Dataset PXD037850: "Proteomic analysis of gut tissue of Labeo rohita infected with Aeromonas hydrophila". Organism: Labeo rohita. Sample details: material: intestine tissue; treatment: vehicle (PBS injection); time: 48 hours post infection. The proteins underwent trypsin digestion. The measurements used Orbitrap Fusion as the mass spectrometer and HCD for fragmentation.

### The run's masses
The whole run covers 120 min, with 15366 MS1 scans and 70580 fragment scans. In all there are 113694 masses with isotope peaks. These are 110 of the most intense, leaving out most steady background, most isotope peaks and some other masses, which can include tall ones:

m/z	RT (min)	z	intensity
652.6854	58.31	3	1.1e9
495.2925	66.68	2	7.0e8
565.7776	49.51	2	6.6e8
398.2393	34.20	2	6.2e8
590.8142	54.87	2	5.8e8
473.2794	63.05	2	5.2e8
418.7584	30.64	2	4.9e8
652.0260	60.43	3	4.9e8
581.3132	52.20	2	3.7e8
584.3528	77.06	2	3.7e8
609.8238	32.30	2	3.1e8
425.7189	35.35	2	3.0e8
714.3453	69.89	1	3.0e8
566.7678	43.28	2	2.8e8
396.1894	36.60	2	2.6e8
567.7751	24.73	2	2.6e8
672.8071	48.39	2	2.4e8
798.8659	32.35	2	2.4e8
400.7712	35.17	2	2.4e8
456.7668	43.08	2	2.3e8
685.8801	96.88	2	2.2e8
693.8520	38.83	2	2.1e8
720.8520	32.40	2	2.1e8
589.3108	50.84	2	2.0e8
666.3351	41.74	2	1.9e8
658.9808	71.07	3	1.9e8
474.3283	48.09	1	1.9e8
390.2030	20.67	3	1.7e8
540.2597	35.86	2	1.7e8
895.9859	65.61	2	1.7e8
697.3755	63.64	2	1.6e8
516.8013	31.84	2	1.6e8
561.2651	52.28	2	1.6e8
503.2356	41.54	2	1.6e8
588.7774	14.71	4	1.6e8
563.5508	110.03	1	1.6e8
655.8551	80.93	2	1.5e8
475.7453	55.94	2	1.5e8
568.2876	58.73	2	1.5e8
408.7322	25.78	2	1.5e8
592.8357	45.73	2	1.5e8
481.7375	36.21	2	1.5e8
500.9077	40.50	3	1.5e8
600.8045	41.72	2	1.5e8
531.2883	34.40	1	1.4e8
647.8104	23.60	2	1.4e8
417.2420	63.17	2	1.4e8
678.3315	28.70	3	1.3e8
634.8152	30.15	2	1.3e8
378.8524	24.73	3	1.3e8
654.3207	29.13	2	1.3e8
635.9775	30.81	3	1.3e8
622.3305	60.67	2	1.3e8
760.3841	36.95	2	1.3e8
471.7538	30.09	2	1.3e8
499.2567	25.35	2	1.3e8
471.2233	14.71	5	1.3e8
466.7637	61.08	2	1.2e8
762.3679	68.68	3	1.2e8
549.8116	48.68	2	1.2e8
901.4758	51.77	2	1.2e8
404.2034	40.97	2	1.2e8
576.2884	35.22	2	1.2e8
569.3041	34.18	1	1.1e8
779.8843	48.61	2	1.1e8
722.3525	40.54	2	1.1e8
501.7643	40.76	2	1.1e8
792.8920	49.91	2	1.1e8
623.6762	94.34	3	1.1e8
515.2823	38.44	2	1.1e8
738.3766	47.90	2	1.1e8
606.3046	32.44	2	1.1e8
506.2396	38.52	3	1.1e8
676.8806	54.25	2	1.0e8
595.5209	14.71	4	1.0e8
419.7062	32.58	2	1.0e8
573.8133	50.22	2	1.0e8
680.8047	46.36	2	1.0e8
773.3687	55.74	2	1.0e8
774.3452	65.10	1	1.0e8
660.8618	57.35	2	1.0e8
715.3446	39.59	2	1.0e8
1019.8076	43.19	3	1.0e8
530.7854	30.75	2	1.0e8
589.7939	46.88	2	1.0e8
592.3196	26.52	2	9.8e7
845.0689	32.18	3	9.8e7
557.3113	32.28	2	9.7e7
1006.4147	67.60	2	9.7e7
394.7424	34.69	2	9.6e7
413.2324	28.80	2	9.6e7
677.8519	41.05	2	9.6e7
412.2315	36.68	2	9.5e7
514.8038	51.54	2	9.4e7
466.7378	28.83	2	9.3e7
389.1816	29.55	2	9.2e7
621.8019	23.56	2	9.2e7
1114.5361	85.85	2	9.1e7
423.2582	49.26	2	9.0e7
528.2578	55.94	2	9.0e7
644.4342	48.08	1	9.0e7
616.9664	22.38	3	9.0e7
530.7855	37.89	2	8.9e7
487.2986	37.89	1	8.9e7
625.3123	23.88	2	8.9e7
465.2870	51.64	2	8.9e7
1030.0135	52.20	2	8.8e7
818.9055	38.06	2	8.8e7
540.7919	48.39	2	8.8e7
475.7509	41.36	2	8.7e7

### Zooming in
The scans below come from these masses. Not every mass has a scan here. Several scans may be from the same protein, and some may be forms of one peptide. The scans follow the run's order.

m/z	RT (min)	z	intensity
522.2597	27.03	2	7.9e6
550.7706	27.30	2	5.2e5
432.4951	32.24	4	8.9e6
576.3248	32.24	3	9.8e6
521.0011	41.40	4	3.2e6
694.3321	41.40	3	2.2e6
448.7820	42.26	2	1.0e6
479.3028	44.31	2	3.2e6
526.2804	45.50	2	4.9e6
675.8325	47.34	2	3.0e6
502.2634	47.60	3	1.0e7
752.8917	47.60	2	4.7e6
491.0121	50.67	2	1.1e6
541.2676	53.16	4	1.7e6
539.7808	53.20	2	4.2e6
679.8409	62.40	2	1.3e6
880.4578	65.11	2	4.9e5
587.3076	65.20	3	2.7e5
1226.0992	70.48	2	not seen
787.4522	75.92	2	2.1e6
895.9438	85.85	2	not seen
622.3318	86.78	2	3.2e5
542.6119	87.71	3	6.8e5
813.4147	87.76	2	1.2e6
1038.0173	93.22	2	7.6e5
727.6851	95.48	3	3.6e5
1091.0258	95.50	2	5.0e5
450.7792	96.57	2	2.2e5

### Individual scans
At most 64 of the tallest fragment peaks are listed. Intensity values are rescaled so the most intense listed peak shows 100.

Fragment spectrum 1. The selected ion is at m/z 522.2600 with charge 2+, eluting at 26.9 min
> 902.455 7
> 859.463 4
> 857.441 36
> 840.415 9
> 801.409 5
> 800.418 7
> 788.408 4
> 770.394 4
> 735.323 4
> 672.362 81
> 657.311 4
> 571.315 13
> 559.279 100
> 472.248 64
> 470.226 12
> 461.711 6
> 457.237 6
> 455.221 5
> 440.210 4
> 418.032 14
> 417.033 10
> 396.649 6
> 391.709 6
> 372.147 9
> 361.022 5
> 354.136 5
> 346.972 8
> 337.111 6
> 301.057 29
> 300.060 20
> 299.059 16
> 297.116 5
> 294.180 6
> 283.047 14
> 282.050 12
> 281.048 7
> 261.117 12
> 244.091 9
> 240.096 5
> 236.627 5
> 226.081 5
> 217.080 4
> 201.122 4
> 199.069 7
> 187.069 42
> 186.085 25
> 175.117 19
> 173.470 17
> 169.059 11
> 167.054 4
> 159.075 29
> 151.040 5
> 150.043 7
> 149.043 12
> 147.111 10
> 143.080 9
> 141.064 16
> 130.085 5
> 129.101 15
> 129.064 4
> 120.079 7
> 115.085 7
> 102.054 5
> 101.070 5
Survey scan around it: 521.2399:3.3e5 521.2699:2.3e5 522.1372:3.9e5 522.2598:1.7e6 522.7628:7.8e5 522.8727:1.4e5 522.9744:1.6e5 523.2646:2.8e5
Potential peptides: {"GEGQLSPAER": "99%"}
Source protein: Elongation factor 2 (ROHU_015716, A0A498NN34)
Peak identities: imm Q = 101.070 | imm E = 102.054 | a2 = 159.075 | b2-H2O = 169.059 | y1 = 175.117 | GQ internal = 186.085 | b2 = 187.069 | LS internal = 201.122 | b3-H2O = 226.081 | b3 = 244.091 | b4-H2O = 354.136 | b4 = 372.147 | y7-H2O²⁺ = 391.709 | y4-NH3 = 455.221 | y4 = 472.248 | y5 = 559.279 | y6 = 672.362 | y7 = 800.418 | y8-NH3 = 840.415 | y8 = 857.441

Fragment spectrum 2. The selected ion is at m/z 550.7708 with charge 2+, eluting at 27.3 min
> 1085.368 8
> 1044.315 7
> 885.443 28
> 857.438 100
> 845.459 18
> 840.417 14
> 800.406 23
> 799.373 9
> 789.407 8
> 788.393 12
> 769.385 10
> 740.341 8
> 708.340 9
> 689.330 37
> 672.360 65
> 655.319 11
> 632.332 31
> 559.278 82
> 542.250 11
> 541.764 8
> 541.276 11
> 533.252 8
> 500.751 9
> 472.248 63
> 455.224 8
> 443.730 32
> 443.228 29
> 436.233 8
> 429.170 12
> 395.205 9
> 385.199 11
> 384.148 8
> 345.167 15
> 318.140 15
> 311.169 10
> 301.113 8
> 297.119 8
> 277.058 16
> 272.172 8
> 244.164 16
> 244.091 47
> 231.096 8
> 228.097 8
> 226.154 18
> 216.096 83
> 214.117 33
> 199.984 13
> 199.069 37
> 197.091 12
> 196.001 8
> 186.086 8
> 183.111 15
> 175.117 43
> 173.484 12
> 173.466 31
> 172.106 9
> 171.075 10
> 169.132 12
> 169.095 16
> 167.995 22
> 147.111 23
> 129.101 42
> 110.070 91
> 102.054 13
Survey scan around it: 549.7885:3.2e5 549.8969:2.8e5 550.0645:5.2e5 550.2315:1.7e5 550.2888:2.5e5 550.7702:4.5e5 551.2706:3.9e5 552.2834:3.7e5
Relative to scan 1, this peptide measures about 57.02 Da heavier. Recurring here: that scan's y1, y4, y5, y6 and y8. Shifted by that mass: that scan's b2 to 244.091, b3 to 301.113, b4 to 429.170.
Potential peptides: {"[Carbamidomethyl]-GEGQLSPAER": "65%", "GE[Carbamidomethyl]GQLSPAER": "5%", "none of these": "30%"}
Source protein: Elongation factor 2 (ROHU_015716, A0A498NN34), if the peptide is right
Peak identities (best match): imm E = 102.054 | y1 = 175.117 | a2 = 216.096 | b2 = 244.091 | b3 = 301.113 | b4 = 429.170 | y4-NH3 = 455.224 | y4 = 472.248 | y5-H2O = 541.276 | precursor-H2O²⁺ = 541.764 | b5 = 542.250 | y5 = 559.278 | y6 = 672.360 | y8-NH3 = 840.417 | y8 = 857.438

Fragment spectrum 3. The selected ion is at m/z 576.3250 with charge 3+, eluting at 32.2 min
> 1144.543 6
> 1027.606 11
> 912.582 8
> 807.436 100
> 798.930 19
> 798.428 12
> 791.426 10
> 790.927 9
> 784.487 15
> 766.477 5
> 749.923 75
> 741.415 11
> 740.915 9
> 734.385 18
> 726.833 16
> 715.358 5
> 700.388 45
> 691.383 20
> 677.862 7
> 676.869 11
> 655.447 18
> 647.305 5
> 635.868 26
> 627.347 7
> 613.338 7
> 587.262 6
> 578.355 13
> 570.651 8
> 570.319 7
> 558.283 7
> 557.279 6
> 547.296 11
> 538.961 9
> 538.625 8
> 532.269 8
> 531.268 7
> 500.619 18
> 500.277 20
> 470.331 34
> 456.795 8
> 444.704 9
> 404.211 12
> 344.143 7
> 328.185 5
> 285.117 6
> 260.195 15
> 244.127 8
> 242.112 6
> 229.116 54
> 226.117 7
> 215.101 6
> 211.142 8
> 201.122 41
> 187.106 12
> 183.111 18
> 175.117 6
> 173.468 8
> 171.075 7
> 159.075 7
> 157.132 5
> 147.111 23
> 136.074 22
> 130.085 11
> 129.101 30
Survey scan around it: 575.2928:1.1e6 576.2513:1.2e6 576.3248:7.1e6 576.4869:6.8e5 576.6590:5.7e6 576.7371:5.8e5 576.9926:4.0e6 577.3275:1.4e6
Potential peptides: {"LDVEDKDKEGKPLLK": "99%"}
Source protein: Elongation factor 2 (ROHU_015716, A0A498NN34)
Peak identities: y1-H2O = 129.101 | y1-NH3 = 130.085 | y1 = 147.111 | DV-CO internal = 187.106 | a2 = 201.122 | PL internal = 211.142 | DV internal = 215.101 | b2 = 229.116 | DK internal = 244.127 | y2 = 260.195 | b3 = 328.185 | DVE internal = 344.143 | y8²⁺ = 456.795 | y4 = 470.331 | y14³⁺ = 538.625 | y14³⁺ iso1 = 538.961 | precursor-H2O³⁺ = 570.319 | precursor-NH3³⁺ = 570.651 | y10²⁺ = 578.355 | y11²⁺ = 635.868 | y6 = 655.447 | y12-H2O²⁺ = 691.383 | y12²⁺ = 700.388 | b13²⁺ = 734.385 | y13-H2O²⁺ = 740.915 | y13-NH3²⁺ = 741.415 | y13²⁺ = 749.923 | y7-H2O = 766.477 | y7 = 784.487 | b14²⁺ = 790.927 | b14²⁺ iso1 = 791.426 | y14-H2O²⁺ = 798.428 | y14-NH3²⁺ = 798.930 | y14²⁺ = 807.436 | y8 = 912.582 | y9 = 1027.606

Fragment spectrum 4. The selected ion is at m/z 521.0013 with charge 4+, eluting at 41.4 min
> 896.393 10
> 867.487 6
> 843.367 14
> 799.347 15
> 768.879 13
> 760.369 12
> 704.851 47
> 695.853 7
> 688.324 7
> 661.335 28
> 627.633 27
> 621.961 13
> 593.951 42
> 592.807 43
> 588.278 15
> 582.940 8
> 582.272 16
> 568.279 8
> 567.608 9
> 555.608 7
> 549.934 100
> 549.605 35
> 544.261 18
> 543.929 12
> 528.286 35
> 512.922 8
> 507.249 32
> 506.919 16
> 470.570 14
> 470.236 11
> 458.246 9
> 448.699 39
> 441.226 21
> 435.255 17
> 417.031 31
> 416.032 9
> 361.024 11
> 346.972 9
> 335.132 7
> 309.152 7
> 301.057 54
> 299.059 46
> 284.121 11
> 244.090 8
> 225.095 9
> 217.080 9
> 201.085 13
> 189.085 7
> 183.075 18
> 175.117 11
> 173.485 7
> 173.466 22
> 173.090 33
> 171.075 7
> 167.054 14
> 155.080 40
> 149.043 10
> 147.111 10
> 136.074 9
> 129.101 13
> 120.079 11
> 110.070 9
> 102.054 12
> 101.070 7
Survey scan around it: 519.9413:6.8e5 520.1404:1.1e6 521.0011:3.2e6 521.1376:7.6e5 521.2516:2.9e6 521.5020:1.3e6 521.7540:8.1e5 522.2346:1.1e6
Potential peptides: {"EATDQQSHEGEAALRPWR": "99%"}
Source protein: F-actin-capping protein subunit alpha (ROHU_011324, A0A498MZB2)
Peak identities: imm Q = 101.070 | a1 = 102.054 | imm H = 110.070 | a2 = 173.090 | y1 = 175.117 | b2-H2O = 183.075 | b2 = 201.085 | b3-H2O = 284.121 | y7²⁺ = 435.255 | y11³⁺ = 441.226 | y3 = 458.246 | y12³⁺ = 470.236 | y12³⁺ iso1 = 470.570 | y13³⁺ = 512.922 | y9²⁺ = 528.286 | y14³⁺ = 555.608 | y10²⁺ = 592.807 | y15³⁺ = 593.951 | y16³⁺ = 627.633 | y11²⁺ = 661.335 | y12²⁺ = 704.851 | y13-NH3²⁺ = 760.369 | y13²⁺ = 768.879

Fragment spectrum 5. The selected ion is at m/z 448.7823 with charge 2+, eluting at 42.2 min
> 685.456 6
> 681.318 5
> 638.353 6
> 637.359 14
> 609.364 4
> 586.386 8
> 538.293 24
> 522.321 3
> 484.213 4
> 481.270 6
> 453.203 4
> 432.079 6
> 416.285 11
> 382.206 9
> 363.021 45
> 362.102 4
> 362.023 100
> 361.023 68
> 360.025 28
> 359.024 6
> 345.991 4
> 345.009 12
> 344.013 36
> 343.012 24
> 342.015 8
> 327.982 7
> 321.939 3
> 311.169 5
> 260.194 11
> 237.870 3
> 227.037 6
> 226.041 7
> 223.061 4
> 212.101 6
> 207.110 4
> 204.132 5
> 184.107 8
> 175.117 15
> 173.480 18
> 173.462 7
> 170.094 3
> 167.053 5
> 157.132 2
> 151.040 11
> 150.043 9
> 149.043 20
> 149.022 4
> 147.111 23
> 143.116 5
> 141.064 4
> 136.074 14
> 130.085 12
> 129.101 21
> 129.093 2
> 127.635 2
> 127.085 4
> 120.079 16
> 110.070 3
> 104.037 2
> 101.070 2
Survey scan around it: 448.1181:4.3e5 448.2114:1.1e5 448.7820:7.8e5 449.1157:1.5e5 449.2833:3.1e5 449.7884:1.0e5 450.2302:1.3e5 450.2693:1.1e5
Potential peptides: {"VIGPNGVLK": "45%", "none of these": "55%"}
Source protein: a variant or close relative of Canalicular multispecific organic anion transporter 2 isoform X2 (ROHU_017126, A0A498NHF5), if the peptide is right
Peak identities: y1-H2O = 129.101 | y1-NH3 = 130.085 | y1 = 147.111 | y2 = 260.194 | y4 = 416.285 | b5 = 481.270 | b6 = 538.293 | a7 = 609.364 | b7 = 637.359

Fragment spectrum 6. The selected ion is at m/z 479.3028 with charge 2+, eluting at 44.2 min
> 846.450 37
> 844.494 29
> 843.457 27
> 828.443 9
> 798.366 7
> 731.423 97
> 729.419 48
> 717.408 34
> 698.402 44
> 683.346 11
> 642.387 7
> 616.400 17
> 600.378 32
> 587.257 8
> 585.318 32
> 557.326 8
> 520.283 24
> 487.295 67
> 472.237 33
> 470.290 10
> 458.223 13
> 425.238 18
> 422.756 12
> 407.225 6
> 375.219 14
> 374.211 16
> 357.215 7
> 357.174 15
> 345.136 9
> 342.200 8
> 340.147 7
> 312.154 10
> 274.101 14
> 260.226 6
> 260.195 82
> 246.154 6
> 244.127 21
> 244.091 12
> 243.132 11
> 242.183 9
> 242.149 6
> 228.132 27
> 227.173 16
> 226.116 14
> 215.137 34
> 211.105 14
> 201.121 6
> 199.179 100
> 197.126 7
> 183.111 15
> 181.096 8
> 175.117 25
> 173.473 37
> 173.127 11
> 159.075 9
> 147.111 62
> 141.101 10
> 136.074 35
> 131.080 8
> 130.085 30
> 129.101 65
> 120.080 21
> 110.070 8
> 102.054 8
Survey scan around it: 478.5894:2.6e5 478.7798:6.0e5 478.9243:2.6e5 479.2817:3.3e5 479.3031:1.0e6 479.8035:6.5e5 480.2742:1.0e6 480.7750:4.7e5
Potential peptides: {"LIDKLDIK": "99%"}
Source protein: Elongation factor 2 (ROHU_015716, A0A498NN34)
Peak identities: y1-H2O = 129.101 | y1-NH3 = 130.085 | y1 = 147.111 | a2 = 199.179 | b2 = 227.173 | y2-H2O = 242.183 | y2 = 260.195 | b3 = 342.200 | y3 = 375.219 | y7²⁺ = 422.756 | b4 = 470.290 | DKLD internal = 472.237 | y5 = 616.400 | b6 = 698.402 | y6 = 731.423
Looks chimeric with: TGDYPTFR, 2+, precursor 478.73. Ions: b2 = 159.075 | y1 = 175.117 | b3 = 274.101 | y4 = 520.283 | y5 = 683.346 | y6 = 798.366

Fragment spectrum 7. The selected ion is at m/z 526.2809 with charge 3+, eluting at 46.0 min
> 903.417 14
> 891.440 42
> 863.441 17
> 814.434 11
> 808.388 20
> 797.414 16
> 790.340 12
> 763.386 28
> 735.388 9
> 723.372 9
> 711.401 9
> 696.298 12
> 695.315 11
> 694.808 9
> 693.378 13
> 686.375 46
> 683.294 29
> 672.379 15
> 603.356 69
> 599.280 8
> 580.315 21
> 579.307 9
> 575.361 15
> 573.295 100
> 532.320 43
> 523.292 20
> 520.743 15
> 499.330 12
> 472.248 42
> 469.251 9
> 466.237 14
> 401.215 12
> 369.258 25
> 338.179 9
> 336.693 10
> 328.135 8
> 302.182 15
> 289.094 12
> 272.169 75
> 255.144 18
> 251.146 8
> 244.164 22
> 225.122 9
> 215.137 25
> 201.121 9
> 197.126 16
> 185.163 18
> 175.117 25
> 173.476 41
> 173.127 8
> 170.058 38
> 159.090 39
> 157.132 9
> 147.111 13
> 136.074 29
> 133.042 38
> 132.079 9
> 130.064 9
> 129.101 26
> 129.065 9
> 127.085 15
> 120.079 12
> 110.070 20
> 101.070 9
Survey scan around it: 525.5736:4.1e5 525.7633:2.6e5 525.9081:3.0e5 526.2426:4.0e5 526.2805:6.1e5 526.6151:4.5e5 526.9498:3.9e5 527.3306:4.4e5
Potential peptides: {"RVLYAC[Carbamidomethyl]QLTAEPR": "99%"}
Source protein: Elongation factor 2 (ROHU_015716, A0A498NN34)
Peak identities: imm Q = 101.070 | b2-NH3²⁺ = 120.079 | imm C(cam) = 133.042 | imm Y = 136.074 | y1 = 175.117 | LT-H2O internal = 197.126 | LT internal = 215.137 | y2-NH3 = 255.144 | y2 = 272.169 | C[Carbamidomethyl]Q internal = 289.094 | b5²⁺ = 302.182 | b3 = 369.258 | y3 = 401.215 | y4 = 472.248 | b4 = 532.320 | y5 = 573.295 | a5 = 575.361 | b5 = 603.356 | y6 = 686.375 | a6 = 735.388 | b6 = 763.386 | y7-NH3 = 797.414 | y7 = 814.434 | b7 = 891.440

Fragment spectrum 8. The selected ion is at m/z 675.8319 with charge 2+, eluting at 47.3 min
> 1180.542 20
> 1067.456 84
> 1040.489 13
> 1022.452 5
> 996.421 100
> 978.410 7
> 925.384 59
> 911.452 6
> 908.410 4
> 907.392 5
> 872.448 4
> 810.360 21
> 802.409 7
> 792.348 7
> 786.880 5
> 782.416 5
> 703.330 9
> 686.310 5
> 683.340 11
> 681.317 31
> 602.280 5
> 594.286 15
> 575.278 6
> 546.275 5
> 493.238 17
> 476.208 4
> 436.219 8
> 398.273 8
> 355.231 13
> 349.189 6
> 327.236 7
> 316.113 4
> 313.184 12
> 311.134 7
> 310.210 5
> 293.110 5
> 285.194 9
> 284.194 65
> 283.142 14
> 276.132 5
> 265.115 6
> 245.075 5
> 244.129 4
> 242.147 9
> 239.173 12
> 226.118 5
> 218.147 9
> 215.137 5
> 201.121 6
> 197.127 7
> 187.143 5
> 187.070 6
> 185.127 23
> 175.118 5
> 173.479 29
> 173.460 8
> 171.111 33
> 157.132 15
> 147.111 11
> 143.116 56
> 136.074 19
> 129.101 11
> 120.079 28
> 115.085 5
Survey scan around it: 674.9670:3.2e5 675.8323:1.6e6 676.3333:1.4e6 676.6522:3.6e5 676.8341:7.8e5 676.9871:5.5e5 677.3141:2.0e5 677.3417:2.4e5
Potential peptides: {"GILAADESTGSMAK": "99%"}
Source protein: Fructose-bisphosphate aldolase (H4Q32_019069, A0ABQ8LK61)
Peak identities: y1-H2O = 129.101 | a2 = 143.116 | y1 = 147.111 | LA-CO internal = 157.132 | b2 = 171.111 | LA internal = 185.127 | AD internal = 187.070 | y2-NH3 = 201.121 | y2 = 218.147 | DE internal = 245.075 | b3 = 284.194 | ADE internal = 316.113 | a4 = 327.236 | y3 = 349.189 | b4 = 355.231 | y4 = 436.219 | y5-NH3 = 476.208 | y5 = 493.238 | y6 = 594.286 | y7 = 681.317 | y8-H2O = 792.348 | y8 = 810.360 | y9 = 925.384 | y10-H2O = 978.410 | y10 = 996.421 | y11 = 1067.456 | y12 = 1180.542

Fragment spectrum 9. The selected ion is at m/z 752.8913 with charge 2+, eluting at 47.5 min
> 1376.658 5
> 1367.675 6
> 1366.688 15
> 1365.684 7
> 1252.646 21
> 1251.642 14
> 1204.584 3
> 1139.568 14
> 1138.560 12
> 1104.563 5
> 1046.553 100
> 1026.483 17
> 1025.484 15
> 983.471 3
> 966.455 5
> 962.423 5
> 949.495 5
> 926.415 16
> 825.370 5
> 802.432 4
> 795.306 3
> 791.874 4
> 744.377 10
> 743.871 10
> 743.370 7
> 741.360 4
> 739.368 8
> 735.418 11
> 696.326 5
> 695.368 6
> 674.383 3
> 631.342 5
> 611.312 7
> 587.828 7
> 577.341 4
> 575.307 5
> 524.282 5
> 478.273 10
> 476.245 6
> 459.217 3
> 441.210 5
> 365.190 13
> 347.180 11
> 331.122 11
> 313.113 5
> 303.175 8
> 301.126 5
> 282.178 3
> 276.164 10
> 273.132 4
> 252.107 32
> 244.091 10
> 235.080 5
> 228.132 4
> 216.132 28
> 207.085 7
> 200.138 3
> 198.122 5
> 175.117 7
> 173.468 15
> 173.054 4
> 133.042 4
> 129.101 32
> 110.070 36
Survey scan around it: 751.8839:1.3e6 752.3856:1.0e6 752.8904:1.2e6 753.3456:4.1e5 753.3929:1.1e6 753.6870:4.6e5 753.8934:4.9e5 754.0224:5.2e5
Potential peptides: {"DGASKPFQVVAETR": "99%"}
Source protein: Elongation factor 2 (ROHU_015716, A0A498NN34)
Peak identities: b2 = 173.054 | y1 = 175.117 | b3 = 244.091 | y2 = 276.164 | b4-H2O = 313.113 | b4 = 331.122 | b5-H2O = 441.210 | b5 = 459.217 | y4 = 476.245 | y5 = 575.307 | y10²⁺ = 587.828 | y11²⁺ = 631.342 | y6 = 674.383 | y13²⁺ = 695.368 | precursor-H2O²⁺ = 743.871 | precursor-NH3²⁺ = 744.377 | y7 = 802.432 | y8 = 949.495 | y9 = 1046.553

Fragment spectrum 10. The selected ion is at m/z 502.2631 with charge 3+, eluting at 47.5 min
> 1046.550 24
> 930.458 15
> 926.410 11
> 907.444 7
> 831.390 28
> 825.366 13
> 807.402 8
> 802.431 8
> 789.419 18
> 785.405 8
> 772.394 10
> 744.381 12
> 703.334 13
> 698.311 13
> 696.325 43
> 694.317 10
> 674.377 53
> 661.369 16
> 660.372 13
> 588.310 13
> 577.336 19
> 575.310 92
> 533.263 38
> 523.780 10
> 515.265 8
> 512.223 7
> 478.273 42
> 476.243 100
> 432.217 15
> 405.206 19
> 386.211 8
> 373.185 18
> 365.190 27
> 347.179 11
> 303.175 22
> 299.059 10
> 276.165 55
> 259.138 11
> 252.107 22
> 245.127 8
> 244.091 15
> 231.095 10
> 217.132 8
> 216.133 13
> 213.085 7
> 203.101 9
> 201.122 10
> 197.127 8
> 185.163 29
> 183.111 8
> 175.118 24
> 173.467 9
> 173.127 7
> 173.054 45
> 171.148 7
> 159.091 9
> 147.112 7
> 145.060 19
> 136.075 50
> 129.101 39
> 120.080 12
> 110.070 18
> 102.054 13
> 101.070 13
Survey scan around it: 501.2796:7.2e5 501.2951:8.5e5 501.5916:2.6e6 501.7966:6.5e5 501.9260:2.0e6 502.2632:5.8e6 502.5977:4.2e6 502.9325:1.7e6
Same neutral mass as scan 9, at another charge and at about the same time. Shared peaks include scan 9's b3, y1, y2, y4, y5, y6, y7 and y9.
Potential peptides: {"DGASKPFQVVAETR": "99%"}
Source protein: Elongation factor 2 (ROHU_015716, A0A498NN34)
Peak identities: imm Q = 101.070 | imm E = 102.054 | imm F = 120.080 | a2 = 145.060 | b2 = 173.054 | y1 = 175.118 | ET-CO internal = 203.101 | ET-H2O internal = 213.085 | SK internal = 216.133 | PF-CO internal = 217.132 | ET internal = 231.095 | b3 = 244.091 | PF internal = 245.127 | y2-NH3 = 259.138 | y2 = 276.165 | PFQ internal = 373.185 | y3 = 405.206 | y4 = 476.243 | b10²⁺ = 515.265 | y9²⁺ = 523.780 | y5 = 575.310 | y6 = 674.377 | b7 = 703.334 | y7-NH3 = 785.405 | y7 = 802.431 | b8 = 831.390 | b9 = 930.458 | y9 = 1046.550

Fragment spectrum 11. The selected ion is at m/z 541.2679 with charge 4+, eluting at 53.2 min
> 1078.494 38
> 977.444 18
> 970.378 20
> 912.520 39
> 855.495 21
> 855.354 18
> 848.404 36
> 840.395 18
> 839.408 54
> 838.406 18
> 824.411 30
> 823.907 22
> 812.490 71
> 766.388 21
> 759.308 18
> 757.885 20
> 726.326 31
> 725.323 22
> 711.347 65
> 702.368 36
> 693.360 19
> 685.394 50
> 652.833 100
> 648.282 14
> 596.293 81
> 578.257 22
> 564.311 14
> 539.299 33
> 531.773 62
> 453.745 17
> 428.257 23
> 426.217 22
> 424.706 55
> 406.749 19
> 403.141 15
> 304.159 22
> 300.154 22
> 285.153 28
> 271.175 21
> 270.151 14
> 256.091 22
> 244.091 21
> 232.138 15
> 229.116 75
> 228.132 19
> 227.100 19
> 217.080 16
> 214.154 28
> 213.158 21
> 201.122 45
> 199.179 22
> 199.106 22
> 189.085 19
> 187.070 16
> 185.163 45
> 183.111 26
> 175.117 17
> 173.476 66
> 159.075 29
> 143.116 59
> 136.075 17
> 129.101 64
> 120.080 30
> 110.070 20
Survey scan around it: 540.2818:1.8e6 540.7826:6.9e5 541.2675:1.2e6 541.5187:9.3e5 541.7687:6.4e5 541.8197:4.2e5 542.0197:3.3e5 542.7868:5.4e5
Potential peptides: {"LDASEDQVLITEHGDLGHGR": "99%"}
Source protein: F-actin-capping protein subunit alpha (ROHU_011324, A0A498MZB2)
Peak identities: imm H = 110.070 | y1 = 175.117 | a2 = 201.122 | b2 = 229.116 | y2 = 232.138 | y5²⁺ = 270.151 | b3 = 300.154 | DASE internal = 403.141 | y8²⁺ = 424.706 | y4 = 426.217 | y5 = 539.299 | y11²⁺ = 596.293 | y12²⁺ = 652.833 | y13-H2O²⁺ = 693.360 | y13²⁺ = 702.368 | y7 = 711.347 | y14-NH3²⁺ = 757.885 | b7 = 759.308 | y15²⁺ = 823.907 | y15²⁺ iso1 = 824.411 | y8 = 848.404 | y9 = 977.444 | y10 = 1078.494

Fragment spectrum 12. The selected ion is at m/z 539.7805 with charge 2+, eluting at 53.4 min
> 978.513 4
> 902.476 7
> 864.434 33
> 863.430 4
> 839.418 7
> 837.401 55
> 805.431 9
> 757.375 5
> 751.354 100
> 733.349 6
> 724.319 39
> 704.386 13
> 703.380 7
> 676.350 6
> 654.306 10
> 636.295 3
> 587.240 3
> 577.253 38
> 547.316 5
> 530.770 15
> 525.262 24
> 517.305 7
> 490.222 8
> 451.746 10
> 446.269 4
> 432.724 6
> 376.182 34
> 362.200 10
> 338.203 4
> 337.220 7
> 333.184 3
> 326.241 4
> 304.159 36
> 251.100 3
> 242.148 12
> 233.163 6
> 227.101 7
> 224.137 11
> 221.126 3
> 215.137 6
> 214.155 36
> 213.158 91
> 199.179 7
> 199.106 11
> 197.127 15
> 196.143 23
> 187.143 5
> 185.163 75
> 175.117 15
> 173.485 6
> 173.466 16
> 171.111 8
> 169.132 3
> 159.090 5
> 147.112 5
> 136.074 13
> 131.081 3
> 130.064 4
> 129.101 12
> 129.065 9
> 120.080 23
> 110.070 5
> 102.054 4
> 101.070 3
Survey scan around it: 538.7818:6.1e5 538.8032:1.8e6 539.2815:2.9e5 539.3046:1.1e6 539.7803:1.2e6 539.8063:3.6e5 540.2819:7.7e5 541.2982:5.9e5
Potential peptides: {"QILFSADER": "99%"}
Source protein: Fructose-bisphosphate aldolase (H4Q32_019069, A0ABQ8LK61)
Peak identities: a1 = 101.070 | imm E = 102.054 | imm F = 120.080 | y1 = 175.117 | a2 = 214.155 | b2-H2O = 224.137 | b2 = 242.148 | y2 = 304.159 | b3-H2O = 337.220 | b3-NH3 = 338.203 | y4 = 490.222 | precursor-H2O²⁺ = 530.770 | y5 = 577.253 | y6 = 724.319 | b7-H2O = 757.375 | y7 = 837.401

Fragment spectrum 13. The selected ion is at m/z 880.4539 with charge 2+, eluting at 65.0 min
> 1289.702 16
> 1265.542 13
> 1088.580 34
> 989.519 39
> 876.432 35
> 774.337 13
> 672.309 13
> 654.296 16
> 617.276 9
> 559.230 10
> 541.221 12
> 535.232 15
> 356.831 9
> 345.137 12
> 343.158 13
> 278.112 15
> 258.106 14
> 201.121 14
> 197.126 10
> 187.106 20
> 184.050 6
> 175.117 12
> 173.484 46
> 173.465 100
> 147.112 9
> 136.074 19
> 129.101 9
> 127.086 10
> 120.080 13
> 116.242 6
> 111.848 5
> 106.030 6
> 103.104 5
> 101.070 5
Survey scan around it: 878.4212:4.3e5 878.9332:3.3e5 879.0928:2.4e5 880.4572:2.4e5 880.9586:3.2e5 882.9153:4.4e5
Potential peptides: {"DVQESLVISNEVQTAK": "90%"}
Source protein: F-actin-capping protein subunit alpha (ROHU_011324, A0A498MZB2)
Peak identities: imm Q = 101.070 | y1-H2O = 129.101 | y1 = 147.112 | a2 = 187.106 | y2-NH3 = 201.121 | b3 = 343.158 | QES internal = 345.137 | b5-H2O = 541.221 | b5 = 559.230 | b6-H2O = 654.296 | b6 = 672.309 | y8 = 876.432 | y9 = 989.519 | y10 = 1088.580

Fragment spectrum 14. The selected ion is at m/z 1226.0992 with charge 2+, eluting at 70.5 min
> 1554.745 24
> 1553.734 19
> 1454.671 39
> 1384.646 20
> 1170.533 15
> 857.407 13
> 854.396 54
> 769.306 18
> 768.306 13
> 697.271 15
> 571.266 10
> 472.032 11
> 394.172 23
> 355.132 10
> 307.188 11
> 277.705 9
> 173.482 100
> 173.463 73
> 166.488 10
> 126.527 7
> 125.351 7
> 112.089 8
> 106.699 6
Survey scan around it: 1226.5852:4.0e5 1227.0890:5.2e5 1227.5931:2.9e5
Potential peptides: no confident match

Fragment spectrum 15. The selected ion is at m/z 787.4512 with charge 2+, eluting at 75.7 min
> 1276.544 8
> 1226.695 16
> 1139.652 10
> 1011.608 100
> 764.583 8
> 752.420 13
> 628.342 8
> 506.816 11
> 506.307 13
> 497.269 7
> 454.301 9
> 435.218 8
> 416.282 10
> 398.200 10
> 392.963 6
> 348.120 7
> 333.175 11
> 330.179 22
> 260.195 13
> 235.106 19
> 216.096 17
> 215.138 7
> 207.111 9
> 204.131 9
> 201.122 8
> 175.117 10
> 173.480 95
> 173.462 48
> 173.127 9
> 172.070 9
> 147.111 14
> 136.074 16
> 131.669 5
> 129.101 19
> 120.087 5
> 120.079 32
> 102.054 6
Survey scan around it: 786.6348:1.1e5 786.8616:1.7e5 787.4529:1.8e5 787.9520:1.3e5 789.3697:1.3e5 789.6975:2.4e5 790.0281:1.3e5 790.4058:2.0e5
Potential peptides: {"FSISQPTAQVVGVLK": "99%"}
Source protein: F-actin-capping protein subunit alpha (ROHU_011324, A0A498MZB2)
Peak identities: imm F = 120.079 | y1-H2O = 129.101 | y1 = 147.111 | SI-CO internal = 173.127 | SI internal = 201.122 | a2 = 207.111 | SQ internal = 216.096 | b2 = 235.106 | y2 = 260.195 | b3-H2O = 330.179 | QPTA internal = 398.200 | y4 = 416.282 | b4 = 435.218 | PTAQV internal = 497.269 | y10²⁺ = 506.307 | y10 = 1011.608 | y12 = 1226.695

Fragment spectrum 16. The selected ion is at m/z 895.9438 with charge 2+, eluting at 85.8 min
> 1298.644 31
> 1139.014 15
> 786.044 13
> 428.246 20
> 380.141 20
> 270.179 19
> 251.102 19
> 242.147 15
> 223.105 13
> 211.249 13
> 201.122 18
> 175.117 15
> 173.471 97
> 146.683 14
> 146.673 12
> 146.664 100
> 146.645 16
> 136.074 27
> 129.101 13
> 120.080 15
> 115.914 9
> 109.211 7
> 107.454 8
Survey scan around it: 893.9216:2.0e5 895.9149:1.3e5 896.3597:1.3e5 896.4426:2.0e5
Potential peptides: not identified

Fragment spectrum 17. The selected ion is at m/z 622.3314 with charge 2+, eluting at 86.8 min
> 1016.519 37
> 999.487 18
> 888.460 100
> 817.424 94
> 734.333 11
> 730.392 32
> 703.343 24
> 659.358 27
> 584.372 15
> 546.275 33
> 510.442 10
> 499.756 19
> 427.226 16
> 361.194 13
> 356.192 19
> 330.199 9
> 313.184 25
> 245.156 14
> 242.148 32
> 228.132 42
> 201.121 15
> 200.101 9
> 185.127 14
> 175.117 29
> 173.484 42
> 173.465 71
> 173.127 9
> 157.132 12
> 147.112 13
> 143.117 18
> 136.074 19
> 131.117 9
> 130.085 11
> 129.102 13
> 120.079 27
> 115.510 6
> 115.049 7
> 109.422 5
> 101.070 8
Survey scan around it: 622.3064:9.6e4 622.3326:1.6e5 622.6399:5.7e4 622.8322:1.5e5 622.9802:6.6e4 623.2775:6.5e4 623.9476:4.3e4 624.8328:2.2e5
Potential peptides: {"[Carbamyl]-ALQASALNAWR": "85%", "none of these": "15%"}
Source protein: Fructose-bisphosphate aldolase (H4Q32_019069, A0ABQ8LK61)
Peak identities: imm Q = 101.070 | b1 = 115.049 | AL-CO internal = 157.132 | y1 = 175.117 | AL internal = 185.127 | QA internal = 200.101 | b2 = 228.132 | LQ internal = 242.148 | LQA internal = 313.184 | b3 = 356.192 | y2 = 361.194 | b4 = 427.226 | y9-H2O²⁺ = 499.756 | y4 = 546.275 | y5 = 659.358 | y6 = 730.392 | y7 = 817.424 | y8 = 888.460 | y9-NH3 = 999.487 | y9 = 1016.519

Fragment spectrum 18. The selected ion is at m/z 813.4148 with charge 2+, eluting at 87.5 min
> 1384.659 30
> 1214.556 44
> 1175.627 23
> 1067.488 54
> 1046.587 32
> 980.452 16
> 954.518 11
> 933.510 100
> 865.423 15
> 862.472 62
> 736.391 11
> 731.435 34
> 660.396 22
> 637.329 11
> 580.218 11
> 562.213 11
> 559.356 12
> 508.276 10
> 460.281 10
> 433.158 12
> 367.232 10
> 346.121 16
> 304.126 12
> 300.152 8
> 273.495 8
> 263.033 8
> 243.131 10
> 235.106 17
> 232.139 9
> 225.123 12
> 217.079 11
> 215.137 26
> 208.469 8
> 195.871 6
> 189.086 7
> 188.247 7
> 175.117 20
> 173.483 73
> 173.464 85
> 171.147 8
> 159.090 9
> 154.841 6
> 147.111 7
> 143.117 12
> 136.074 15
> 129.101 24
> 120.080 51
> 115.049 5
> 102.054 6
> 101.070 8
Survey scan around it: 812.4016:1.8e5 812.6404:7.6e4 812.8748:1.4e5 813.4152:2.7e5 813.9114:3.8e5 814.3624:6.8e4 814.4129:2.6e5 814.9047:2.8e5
Potential peptides: {"FSSEEIAMATVTALR": "99%"}
Source protein: Fructose-bisphosphate aldolase (H4Q32_019069, A0ABQ8LK61)
Peak identities: imm E = 102.054 | imm F = 120.080 | y1 = 175.117 | SE-CO internal = 189.086 | SE internal = 217.079 | b2 = 235.106 | b3-H2O = 304.126 | SEE internal = 346.121 | y4 = 460.281 | y5 = 559.356 | b5-H2O = 562.213 | b5 = 580.218 | y6 = 660.396 | y7 = 731.435 | y8 = 862.472 | y9 = 933.510 | y10 = 1046.587 | y11 = 1175.627
Looks chimeric with: EIGLFSDEVELYGR, 2+, precursor 813.91. Ions: y2 = 232.139 | b2 = 243.131 | b3 = 300.152 | y6 = 736.391 | y8 = 980.452 | y9 = 1067.488 | y10 = 1214.556 | y12 = 1384.659

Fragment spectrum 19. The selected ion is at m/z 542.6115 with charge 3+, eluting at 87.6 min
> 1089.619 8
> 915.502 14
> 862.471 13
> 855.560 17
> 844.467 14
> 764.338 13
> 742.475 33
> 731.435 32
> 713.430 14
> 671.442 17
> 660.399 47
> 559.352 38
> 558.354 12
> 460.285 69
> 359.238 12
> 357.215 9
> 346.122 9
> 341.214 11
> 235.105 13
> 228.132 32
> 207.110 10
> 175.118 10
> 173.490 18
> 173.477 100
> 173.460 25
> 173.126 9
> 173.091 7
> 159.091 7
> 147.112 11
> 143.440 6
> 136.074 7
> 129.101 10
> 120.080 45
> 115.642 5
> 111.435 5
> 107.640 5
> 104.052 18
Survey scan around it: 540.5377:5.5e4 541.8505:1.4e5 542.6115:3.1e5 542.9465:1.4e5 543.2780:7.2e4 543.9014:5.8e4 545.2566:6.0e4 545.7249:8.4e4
The same neutral mass as scan 18, at another charge and at about the same time. Shared peaks include that scan's b2, y1, y4, y5, y6, y7 and y8.
Potential peptides: {"FSSEEIAMATVTALR": "99%"}
Source protein: Fructose-bisphosphate aldolase (H4Q32_019069, A0ABQ8LK61)
Peak identities: imm M = 104.052 | imm F = 120.080 | AT internal = 173.091 | y1 = 175.118 | a2 = 207.110 | b2 = 235.105 | SEE internal = 346.122 | y7-H2O²⁺ = 357.215 | y3 = 359.238 | y4 = 460.285 | y5 = 559.352 | y6 = 660.399 | y7-H2O = 713.430 | y7 = 731.435 | b7 = 764.338 | y8-H2O = 844.467 | y8 = 862.471 | y9-H2O = 915.502
Looks chimeric with: AGVLALANLLK, 2+, precursor 541.85. Ions: y1 = 147.112 | b3 = 228.132 | b4 = 341.214 | y5 = 558.354 | y6 = 671.442 | y7 = 742.475 | y8 = 855.560

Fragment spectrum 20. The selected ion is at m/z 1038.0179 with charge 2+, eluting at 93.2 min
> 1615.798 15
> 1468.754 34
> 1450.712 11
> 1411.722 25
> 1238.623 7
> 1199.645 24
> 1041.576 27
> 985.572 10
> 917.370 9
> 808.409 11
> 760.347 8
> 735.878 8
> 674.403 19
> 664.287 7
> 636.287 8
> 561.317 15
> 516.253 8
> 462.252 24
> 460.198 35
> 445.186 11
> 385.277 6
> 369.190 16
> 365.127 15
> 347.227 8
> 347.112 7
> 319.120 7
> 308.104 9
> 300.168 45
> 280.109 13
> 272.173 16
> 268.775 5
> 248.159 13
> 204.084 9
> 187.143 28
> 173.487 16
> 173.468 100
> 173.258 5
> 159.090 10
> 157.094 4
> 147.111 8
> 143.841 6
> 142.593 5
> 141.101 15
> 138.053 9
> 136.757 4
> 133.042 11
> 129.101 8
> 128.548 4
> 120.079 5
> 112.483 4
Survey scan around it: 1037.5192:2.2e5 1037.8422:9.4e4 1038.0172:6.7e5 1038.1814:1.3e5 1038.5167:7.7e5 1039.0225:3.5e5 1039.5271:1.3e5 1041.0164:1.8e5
Potential peptides: {"IWC[Carbamidomethyl]FGPDGTGPNVLVDVTK": "99%"}
Source protein: Elongation factor 2 (ROHU_015716, A0A498NN34)
Peak identities: imm F = 120.079 | y1-H2O = 129.101 | imm C(cam) = 133.042 | y1 = 147.111 | imm W = 159.090 | y2 = 248.159 | a2 = 272.173 | C[Carbamidomethyl]F-CO internal = 280.109 | b2 = 300.168 | C[Carbamidomethyl]F internal = 308.104 | WC[Carbamidomethyl]-CO internal = 319.120 | WC[Carbamidomethyl] internal = 347.112 | y3 = 347.227 | C[Carbamidomethyl]FG internal = 365.127 | b3 = 460.198 | y4 = 462.252 | y5 = 561.317 | a5 = 636.287 | b5 = 664.287 | y6 = 674.403 | y16²⁺ = 808.409 | y10 = 1041.576 | y12 = 1199.645 | y14 = 1411.722 | y15 = 1468.754

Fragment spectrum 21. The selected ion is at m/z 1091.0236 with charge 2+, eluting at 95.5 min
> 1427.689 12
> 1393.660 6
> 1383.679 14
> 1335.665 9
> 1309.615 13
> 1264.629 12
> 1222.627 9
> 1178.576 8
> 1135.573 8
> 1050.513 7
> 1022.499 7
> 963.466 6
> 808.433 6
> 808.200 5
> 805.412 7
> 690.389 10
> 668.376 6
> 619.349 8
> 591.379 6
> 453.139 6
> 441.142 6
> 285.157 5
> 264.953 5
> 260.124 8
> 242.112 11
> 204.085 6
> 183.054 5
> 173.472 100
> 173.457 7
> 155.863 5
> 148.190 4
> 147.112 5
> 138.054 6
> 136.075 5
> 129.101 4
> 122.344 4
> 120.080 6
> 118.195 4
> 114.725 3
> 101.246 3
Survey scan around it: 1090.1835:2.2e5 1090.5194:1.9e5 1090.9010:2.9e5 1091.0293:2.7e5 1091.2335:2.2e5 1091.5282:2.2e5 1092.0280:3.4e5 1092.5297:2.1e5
Potential peptides: {"STAISMYYELSDNDLAFIK": "90%"}
Source protein: Elongation factor 2 (ROHU_015716, A0A498NN34)
Peak identities: imm F = 120.080 | y1-H2O = 129.101 | imm Y = 136.075 | y1 = 147.112 | b3-H2O = 242.112 | b3 = 260.124 | y5 = 591.379 | y9 = 1022.499 | y10 = 1135.573 | y11 = 1264.629 | y12 = 1427.689

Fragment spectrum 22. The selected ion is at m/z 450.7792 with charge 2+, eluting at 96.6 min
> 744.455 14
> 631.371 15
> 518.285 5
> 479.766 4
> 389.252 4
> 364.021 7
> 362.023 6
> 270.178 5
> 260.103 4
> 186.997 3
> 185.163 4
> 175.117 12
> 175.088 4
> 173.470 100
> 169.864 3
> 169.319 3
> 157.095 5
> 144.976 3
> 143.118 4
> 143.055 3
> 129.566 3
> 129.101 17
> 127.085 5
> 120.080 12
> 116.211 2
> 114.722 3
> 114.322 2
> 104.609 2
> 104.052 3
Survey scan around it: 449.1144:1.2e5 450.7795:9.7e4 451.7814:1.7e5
Potential peptides: no peptide assigned

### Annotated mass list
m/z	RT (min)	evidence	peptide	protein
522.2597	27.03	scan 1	GEGQLSPAER	Elongation factor 2 (A0A498NN34)
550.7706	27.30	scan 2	[Carbamidomethyl]-GEGQLSPAER (uncertain)	Elongation factor 2 (A0A498NN34), if the peptide is right
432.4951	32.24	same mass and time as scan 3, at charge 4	LDVEDKDKEGKPLLK	Elongation factor 2 (A0A498NN34)
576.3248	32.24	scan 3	LDVEDKDKEGKPLLK	Elongation factor 2 (A0A498NN34)
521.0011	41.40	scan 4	EATDQQSHEGEAALRPWR	F-actin-capping protein subunit alpha (A0A498MZB2)
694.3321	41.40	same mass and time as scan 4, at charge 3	EATDQQSHEGEAALRPWR	F-actin-capping protein subunit alpha (A0A498MZB2)
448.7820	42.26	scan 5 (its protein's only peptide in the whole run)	VIGPNGVLK (only a guess)	a variant or close relative of Canalicular multispecific organic anion transporter 2 isoform X2 (A0A498NHF5), if the peptide is right (rests on one peptide)
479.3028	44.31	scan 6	LIDKLDIK	Elongation factor 2 (A0A498NN34)
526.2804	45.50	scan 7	RVLYAC[Carbamidomethyl]QLTAEPR	Elongation factor 2 (A0A498NN34)
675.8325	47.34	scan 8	GILAADESTGSMAK	Fructose-bisphosphate aldolase (A0ABQ8LK61)
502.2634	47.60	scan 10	DGASKPFQVVAETR	Elongation factor 2 (A0A498NN34)
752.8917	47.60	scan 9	DGASKPFQVVAETR	Elongation factor 2 (A0A498NN34)
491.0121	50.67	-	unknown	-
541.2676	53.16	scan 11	LDASEDQVLITEHGDLGHGR	F-actin-capping protein subunit alpha (A0A498MZB2)
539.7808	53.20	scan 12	QILFSADER	Fructose-bisphosphate aldolase (A0ABQ8LK61)
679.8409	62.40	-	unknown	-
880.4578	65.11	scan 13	DVQESLVISNEVQTAK	F-actin-capping protein subunit alpha (A0A498MZB2)
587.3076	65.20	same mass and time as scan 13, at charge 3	DVQESLVISNEVQTAK	F-actin-capping protein subunit alpha (A0A498MZB2)
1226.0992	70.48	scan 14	unknown	-
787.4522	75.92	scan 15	FSISQPTAQVVGVLK	F-actin-capping protein subunit alpha (A0A498MZB2)
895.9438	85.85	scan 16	unknown	-
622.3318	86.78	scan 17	[Carbamyl]-ALQASALNAWR	Fructose-bisphosphate aldolase (A0ABQ8LK61)
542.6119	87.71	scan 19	FSSEEIAMATVTALR	Fructose-bisphosphate aldolase (A0ABQ8LK61)
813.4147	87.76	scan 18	FSSEEIAMATVTALR	Fructose-bisphosphate aldolase (A0ABQ8LK61)
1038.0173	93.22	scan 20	IWC[Carbamidomethyl]FGPDGTGPNVLVDVTK	Elongation factor 2 (A0A498NN34)
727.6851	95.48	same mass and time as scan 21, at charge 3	STAISMYYELSDNDLAFIK	Elongation factor 2 (A0A498NN34)
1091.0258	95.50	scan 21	STAISMYYELSDNDLAFIK	Elongation factor 2 (A0A498NN34)
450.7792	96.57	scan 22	unknown	-

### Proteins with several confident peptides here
- Scans 1, 3, 6, 7, 9, 10, 20 and 21: 7 peptides of Elongation factor 2 (ROHU_015716, A0A498NN34). These scans cover residues 72-90, 240-249, 315-337, 649-667, 727-739 and 826-839 of its 858 residues. Scan 2 may belong here too.
- Scans 4, 11, 13 and 15: 4 peptides of F-actin-capping protein subunit alpha (ROHU_011324, A0A498MZB2). These scans cover residues 67-86, 104-121, 179-193 and 211-226 of its 286 residues.
- Scans 8, 12, 17, 18 and 19: 4 peptides of Fructose-bisphosphate aldolase (H4Q32_019069, A0ABQ8LK61). These scans cover residues 29-42, 61-69, 244-258 and 305-315 of its 363 residues.